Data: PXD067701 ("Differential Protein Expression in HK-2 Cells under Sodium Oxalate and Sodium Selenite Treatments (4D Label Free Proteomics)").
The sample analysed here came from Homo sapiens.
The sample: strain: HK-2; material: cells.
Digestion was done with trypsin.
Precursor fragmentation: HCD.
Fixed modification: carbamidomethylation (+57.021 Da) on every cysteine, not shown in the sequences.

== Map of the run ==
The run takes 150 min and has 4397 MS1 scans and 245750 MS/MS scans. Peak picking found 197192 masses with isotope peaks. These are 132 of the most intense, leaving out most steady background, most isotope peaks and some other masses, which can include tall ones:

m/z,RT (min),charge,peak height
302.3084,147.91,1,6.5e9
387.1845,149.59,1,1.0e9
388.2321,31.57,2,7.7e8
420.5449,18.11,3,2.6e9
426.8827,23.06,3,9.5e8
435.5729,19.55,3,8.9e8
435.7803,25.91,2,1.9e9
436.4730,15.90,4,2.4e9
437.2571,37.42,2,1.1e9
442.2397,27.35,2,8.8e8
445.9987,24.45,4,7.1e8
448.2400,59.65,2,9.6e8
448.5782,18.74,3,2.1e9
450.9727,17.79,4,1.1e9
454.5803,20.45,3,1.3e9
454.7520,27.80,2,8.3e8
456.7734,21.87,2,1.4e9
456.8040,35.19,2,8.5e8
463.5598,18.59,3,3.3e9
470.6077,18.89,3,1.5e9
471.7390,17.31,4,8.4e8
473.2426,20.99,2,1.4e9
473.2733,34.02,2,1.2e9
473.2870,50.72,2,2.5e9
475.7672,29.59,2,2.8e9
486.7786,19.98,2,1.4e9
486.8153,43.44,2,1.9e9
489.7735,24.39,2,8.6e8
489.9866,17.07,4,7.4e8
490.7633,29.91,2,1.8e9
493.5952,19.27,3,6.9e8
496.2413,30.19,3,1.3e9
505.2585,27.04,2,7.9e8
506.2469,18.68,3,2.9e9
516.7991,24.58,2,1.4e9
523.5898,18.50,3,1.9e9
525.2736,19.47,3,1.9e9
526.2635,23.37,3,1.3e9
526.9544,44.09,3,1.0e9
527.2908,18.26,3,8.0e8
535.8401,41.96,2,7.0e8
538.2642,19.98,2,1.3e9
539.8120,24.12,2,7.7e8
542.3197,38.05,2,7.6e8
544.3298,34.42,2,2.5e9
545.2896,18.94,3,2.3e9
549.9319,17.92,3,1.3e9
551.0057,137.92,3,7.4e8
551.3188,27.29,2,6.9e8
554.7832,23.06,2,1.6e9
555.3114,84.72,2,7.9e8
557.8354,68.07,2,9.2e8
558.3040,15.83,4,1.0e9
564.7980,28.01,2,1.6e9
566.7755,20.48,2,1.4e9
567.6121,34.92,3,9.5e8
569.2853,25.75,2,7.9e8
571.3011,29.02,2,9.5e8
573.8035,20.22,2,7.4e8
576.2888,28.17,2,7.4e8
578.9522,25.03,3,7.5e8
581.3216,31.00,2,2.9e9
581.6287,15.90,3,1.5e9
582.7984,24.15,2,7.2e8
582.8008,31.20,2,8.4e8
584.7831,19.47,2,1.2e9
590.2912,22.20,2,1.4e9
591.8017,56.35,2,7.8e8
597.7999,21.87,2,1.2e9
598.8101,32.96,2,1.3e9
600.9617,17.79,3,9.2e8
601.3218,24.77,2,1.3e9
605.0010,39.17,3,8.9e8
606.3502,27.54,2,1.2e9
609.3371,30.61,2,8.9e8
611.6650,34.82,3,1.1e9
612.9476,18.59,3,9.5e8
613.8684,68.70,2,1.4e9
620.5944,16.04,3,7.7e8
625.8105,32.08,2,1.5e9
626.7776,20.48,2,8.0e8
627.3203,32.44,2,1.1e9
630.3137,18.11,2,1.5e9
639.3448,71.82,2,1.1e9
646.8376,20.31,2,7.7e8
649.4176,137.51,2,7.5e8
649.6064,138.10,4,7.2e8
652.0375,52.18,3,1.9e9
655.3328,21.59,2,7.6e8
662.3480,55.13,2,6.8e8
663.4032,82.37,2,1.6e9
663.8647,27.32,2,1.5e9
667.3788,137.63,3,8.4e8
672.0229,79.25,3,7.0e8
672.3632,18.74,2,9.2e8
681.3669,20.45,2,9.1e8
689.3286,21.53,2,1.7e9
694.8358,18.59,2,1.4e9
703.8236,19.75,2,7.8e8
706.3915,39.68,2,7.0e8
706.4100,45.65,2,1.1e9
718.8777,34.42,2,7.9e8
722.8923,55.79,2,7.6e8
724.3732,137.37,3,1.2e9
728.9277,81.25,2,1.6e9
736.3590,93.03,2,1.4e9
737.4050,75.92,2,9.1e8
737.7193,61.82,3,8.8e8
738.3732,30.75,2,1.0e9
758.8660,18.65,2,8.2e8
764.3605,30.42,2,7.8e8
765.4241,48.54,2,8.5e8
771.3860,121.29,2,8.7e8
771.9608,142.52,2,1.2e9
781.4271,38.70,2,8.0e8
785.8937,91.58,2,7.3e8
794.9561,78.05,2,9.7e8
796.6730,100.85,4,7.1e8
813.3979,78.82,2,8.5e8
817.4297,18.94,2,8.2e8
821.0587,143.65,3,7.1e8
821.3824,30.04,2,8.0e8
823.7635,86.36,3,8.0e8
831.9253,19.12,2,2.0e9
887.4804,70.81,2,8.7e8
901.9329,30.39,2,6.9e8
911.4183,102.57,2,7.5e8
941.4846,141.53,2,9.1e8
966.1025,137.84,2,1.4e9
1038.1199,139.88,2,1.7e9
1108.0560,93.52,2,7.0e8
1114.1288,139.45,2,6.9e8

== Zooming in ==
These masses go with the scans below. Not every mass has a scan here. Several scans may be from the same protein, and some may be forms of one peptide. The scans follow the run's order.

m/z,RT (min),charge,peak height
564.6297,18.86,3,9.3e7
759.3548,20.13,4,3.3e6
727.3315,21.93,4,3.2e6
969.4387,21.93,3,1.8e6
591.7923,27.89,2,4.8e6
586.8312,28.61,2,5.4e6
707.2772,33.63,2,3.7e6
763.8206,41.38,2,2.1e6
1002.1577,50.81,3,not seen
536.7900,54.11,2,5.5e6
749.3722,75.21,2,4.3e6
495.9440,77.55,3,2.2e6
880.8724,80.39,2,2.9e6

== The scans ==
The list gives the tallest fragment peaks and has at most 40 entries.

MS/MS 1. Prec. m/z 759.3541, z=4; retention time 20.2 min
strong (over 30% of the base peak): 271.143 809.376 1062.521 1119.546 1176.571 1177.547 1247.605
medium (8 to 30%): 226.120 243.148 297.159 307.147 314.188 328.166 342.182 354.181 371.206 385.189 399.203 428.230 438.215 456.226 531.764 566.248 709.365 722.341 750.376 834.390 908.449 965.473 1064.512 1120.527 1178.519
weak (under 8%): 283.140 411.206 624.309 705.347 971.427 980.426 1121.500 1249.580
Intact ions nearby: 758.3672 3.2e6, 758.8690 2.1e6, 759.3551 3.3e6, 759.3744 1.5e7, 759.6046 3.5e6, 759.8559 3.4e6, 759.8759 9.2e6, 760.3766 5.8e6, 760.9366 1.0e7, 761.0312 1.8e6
Assignment: KLTDTSKDEENHEESESLQEDMLGNR
Certainty: low, 60%
Other contenders: anything else, low, 40%
From: Cell division cycle and apoptosis regulator protein 1 (CCAR1, Q8IX12), if the peptide is right
Assignments:
- 705.347: y6
- 834.390: y7
- 297.159: b8³⁺
- 980.426: b17²⁺
- 971.427: b17-H2O²⁺

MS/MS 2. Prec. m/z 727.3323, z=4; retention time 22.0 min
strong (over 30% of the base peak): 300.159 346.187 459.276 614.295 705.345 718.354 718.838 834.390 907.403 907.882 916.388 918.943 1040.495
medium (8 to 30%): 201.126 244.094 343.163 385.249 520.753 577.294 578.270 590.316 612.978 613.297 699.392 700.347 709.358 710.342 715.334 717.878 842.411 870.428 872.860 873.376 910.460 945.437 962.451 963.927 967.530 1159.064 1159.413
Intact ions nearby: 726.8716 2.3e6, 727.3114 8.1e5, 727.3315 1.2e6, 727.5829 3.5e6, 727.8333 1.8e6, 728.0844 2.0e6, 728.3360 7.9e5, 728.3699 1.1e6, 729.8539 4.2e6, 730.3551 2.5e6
Assignment: LTDTSKDEENHEESESLQEDMLGNR
Certainty: fairly high, 90%
From: Cell division cycle and apoptosis regulator protein 1 (CCAR1, Q8IX12)
Assignments:
- 346.187: y3
- 459.276: y4
- 590.316: y5
- 705.345: y6
- 834.390: y7
- 962.451: y8
- 872.860: b15²⁺
- 916.388: b16²⁺
- 873.376: b23³⁺
- 907.882: b16-NH3²⁺
- 963.927: b17-H2O²⁺

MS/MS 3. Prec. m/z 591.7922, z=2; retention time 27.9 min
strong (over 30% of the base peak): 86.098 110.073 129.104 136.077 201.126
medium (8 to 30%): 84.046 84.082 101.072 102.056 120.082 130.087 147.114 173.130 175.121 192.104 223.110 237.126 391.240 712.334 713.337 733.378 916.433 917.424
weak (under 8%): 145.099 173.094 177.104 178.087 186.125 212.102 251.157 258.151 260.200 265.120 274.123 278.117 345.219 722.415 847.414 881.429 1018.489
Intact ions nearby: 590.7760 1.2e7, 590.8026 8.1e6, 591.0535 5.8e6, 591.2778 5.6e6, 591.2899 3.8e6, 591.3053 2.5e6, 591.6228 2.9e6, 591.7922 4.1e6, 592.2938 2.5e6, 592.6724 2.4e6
Assignment: ATYNPNMPFK
Certainty: fairly high, 85%
Other contenders: anything else, very low, 15%
From: Cell division cycle and apoptosis regulator protein 1 (CCAR1, Q8IX12)
Assignments:
- 147.114: y1
- 391.240: y3
- 733.378: y6
- 173.094: b2
- 129.104: y1-H2O
- 130.087: y1-NH3
- 145.099: a2
- 84.082: imm. K-NH3
- 120.082: imm. F
- 136.077: imm. Y

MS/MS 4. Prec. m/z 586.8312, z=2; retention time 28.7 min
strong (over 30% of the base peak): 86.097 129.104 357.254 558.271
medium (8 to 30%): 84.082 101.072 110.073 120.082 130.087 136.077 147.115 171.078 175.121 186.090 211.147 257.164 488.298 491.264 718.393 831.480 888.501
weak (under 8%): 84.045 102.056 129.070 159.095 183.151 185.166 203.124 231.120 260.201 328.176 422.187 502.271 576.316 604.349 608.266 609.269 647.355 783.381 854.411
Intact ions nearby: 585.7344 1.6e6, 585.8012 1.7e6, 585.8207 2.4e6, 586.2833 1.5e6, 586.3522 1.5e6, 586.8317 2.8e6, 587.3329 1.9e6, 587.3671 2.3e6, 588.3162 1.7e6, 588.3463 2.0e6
Assignment: AGGVGLNLSAASR
Certainty: high, 99%
From: Helicase-like transcription factor (HLTF, Q14527)
Assignments:
- 175.121: y1
- 491.264: y5
- 604.349: y6
- 718.393: y7
- 831.480: y8
- 888.501: y9
- 129.070: b2
- 186.090: b3
- 101.072: a2
- 86.097: imm. L/I

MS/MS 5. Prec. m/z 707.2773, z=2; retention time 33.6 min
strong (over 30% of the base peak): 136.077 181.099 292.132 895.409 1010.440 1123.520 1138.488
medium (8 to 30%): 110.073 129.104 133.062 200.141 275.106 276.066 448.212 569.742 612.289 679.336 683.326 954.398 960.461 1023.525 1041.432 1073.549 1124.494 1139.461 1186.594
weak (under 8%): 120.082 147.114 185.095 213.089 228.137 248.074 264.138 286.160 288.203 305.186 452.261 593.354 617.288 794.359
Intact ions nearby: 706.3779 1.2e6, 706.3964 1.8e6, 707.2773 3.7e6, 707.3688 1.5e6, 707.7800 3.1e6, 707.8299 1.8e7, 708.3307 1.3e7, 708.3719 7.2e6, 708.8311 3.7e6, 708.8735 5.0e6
Assignment: DCPSCDMMELR
Certainty: high, 99%
From: Cell division cycle and apoptosis regulator protein 1 (CCAR1, Q8IX12)
Assignments:
- 288.203: y2
- 679.336: y5
- 794.359: y6
- 954.398: y7
- 1041.432: y8
- 1138.488: y9
- 569.742: y9²⁺
- 276.066: b2
- 248.074: a2

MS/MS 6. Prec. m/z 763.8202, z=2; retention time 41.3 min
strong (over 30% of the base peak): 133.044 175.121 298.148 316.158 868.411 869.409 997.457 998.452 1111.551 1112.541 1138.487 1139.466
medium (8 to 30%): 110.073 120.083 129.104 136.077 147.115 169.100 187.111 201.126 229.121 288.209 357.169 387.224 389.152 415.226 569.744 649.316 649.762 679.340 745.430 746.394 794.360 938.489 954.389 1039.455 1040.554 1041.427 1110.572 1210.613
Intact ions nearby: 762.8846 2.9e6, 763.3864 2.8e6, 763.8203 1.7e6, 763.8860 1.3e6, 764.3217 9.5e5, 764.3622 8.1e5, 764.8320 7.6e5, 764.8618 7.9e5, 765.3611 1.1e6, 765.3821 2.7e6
Compared with scan 5, this peptide measures about 113.09 Da heavier. Shared peaks include scan 5's y2, y5, y6, y7, y8, y9 and y9²⁺. Moved by the same mass: that scan's b2 to 389.152 (b3 here).
Assignment: LDCPSCDMMELR
Certainty: high, 99%
From: Cell division cycle and apoptosis regulator protein 1 (CCAR1, Q8IX12)
Assignments:
- 175.121: y1
- 288.209: y2
- 679.340: y5
- 794.360: y6
- 954.389: y7
- 1041.427: y8
- 1138.487: y9
- 569.744: y9²⁺
- 649.762: y10²⁺
- 229.121: b2
- 389.152: b3
- 201.126: a2
- 133.044: imm. C(cam)

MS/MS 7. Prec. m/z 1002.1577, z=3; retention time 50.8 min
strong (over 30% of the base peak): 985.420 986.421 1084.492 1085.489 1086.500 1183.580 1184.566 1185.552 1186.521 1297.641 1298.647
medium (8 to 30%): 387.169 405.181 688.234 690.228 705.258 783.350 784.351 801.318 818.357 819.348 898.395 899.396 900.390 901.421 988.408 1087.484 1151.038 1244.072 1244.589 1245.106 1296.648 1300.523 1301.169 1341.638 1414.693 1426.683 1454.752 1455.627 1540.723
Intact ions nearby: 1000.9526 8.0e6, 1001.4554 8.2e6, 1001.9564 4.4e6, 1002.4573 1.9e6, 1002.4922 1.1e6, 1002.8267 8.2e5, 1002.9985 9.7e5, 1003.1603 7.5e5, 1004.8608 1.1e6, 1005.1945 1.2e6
Assignment: EFQLWEEQLHSYPHKDQLQEYEK
Certainty: low, 60%
Other contenders: anything else, low, 40%
From: YLP motif-containing protein 1 (YLPM1, P49750), if the peptide is right
Assignments:
- 1414.693: y11
- 901.421: y14²⁺
- 1151.038: y18²⁺
- 1244.072: y19²⁺
- 405.181: b3
- 387.169: b3-H2O
- 1185.552: b9-H2O
- 1186.521: b9-NH3

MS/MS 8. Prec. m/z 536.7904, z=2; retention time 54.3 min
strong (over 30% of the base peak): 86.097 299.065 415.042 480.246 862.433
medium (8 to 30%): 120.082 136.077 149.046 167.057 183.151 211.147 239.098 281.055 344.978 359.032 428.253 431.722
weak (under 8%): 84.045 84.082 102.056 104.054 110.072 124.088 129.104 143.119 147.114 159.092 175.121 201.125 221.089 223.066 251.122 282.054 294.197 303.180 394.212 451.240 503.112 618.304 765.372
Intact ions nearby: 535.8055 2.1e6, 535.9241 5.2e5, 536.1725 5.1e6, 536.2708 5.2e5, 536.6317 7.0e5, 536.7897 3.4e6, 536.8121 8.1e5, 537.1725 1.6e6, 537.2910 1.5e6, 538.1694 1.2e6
Assignment: LPPFWEQR
Certainty: fairly high, 95%
From: Helicase-like transcription factor (HLTF, Q14527)
Assignments:
- 175.121: y1
- 303.180: y2
- 618.304: y4
- 765.372: y5
- 862.433: y6
- 431.722: y6²⁺
- 480.246: y7²⁺
- 211.147: b2
- 183.151: a2
- 84.045: imm. E-H2O
- 86.097: imm. L/I
- 102.056: imm. E
- 120.082: imm. F
- 159.092: imm. W

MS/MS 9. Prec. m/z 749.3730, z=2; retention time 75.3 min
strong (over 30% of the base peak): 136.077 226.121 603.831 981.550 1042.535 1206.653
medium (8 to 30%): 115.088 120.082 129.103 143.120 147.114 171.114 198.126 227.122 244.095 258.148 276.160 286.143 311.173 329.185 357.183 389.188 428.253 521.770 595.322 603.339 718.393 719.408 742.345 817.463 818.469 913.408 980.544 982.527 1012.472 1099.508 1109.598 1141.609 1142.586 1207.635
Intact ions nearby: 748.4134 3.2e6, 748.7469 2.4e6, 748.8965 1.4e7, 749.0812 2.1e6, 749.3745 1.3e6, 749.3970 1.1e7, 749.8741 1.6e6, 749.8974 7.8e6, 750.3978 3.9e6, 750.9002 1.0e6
Assignment: GIDLSVCTQWYR
Certainty: fairly high, 85%
Other contenders: anything else, very low, 15%
From: Cell division cycle and apoptosis regulator protein 1 (CCAR1, Q8IX12)
Assignments:
- 913.408: y6
- 1012.472: y7
- 1099.508: y8
- 171.114: b2
- 286.143: b3
- 143.120: a2
- 258.148: a3
- 136.077: imm. Y

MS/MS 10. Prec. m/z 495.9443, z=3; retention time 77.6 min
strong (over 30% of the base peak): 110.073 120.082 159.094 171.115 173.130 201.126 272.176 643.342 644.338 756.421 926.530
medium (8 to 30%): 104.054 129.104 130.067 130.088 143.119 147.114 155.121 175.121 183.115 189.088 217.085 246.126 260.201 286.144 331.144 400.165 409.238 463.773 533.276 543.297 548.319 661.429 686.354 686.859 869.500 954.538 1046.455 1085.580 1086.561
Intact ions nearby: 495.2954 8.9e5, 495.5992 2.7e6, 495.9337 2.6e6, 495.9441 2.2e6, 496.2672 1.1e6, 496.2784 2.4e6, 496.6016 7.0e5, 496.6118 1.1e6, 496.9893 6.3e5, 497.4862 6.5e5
Assignment: LSTVMDEIHTVLK
Certainty: high, 99%
From: Cell division cycle and apoptosis regulator protein 1 (CCAR1, Q8IX12)
Assignments:
- 147.114: y1
- 260.201: y2
- 954.538: y8
- 1085.580: y9
- 543.297: y9²⁺
- 643.342: y11²⁺
- 686.859: y12²⁺
- 201.126: b2
- 129.104: y1-H2O
- 130.088: y1-NH3
- 183.115: b2-H2O
- 173.130: a2
- 104.054: imm. M
- 110.073: imm. H

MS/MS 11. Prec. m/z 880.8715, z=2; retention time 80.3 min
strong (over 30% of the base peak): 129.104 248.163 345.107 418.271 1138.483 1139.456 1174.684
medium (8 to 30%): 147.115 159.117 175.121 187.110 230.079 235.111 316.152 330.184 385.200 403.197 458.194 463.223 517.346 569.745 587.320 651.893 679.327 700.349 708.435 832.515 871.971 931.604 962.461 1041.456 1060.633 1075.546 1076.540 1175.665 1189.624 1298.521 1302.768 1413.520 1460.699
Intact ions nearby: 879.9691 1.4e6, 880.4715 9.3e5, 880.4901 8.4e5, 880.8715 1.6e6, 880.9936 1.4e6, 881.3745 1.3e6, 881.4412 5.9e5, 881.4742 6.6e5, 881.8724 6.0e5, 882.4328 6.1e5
Relative to scan 6, this peptide measures about 234.10 Da heavier. The peaks in common include that scan's y1, y5, y9 and y9²⁺. Moved by the same mass: that scan's b2 to 463.223 (b4 here).
Assignment: FSLDCPSCDMMELR
Certainty: fairly high, 90%
From: Cell division cycle and apoptosis regulator protein 1 (CCAR1, Q8IX12)
Assignments:
- 175.121: y1
- 679.327: y5
- 1138.483: y9
- 569.745: y9²⁺
- 1298.521: y10
- 235.111: b2
- 463.223: b4
- 330.184: b3-H2O
- 316.152: internal SLD

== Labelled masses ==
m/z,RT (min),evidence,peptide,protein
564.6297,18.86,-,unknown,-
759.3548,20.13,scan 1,KLTDTSKDEENHEESESLQEDMLGNR (uncertain),"CCAR1, if the peptide is right"
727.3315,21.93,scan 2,LTDTSKDEENHEESESLQEDMLGNR,CCAR1
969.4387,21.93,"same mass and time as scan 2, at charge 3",LTDTSKDEENHEESESLQEDMLGNR,CCAR1
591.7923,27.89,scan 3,ATYNPNMPFK,CCAR1
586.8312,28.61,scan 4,AGGVGLNLSAASR,HLTF
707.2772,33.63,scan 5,DCPSCDMMELR,CCAR1
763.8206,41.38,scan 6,LDCPSCDMMELR,CCAR1
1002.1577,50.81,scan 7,EFQLWEEQLHSYPHKDQLQEYEK (uncertain),"YLPM1, if the peptide is right"
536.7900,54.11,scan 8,LPPFWEQR,HLTF
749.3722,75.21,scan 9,GIDLSVCTQWYR,CCAR1
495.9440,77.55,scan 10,LSTVMDEIHTVLK,CCAR1
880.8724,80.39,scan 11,FSLDCPSCDMMELR,CCAR1

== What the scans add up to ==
- Scans 2, 3, 5, 6, 9, 10 and 11: 7 peptides of Cell division cycle and apoptosis regulator protein 1 (CCAR1, Q8IX12). These scans cover residues 190-199, 369-382, 533-544, 979-1003 and 1118-1130 of its 1150 residues. Scan 1 may belong here too.
- Scans 4 and 8: 2 peptides of Helicase-like transcription factor (HLTF, Q14527). These scans cover residues 260-267 and 914-926 of its 1009 residues.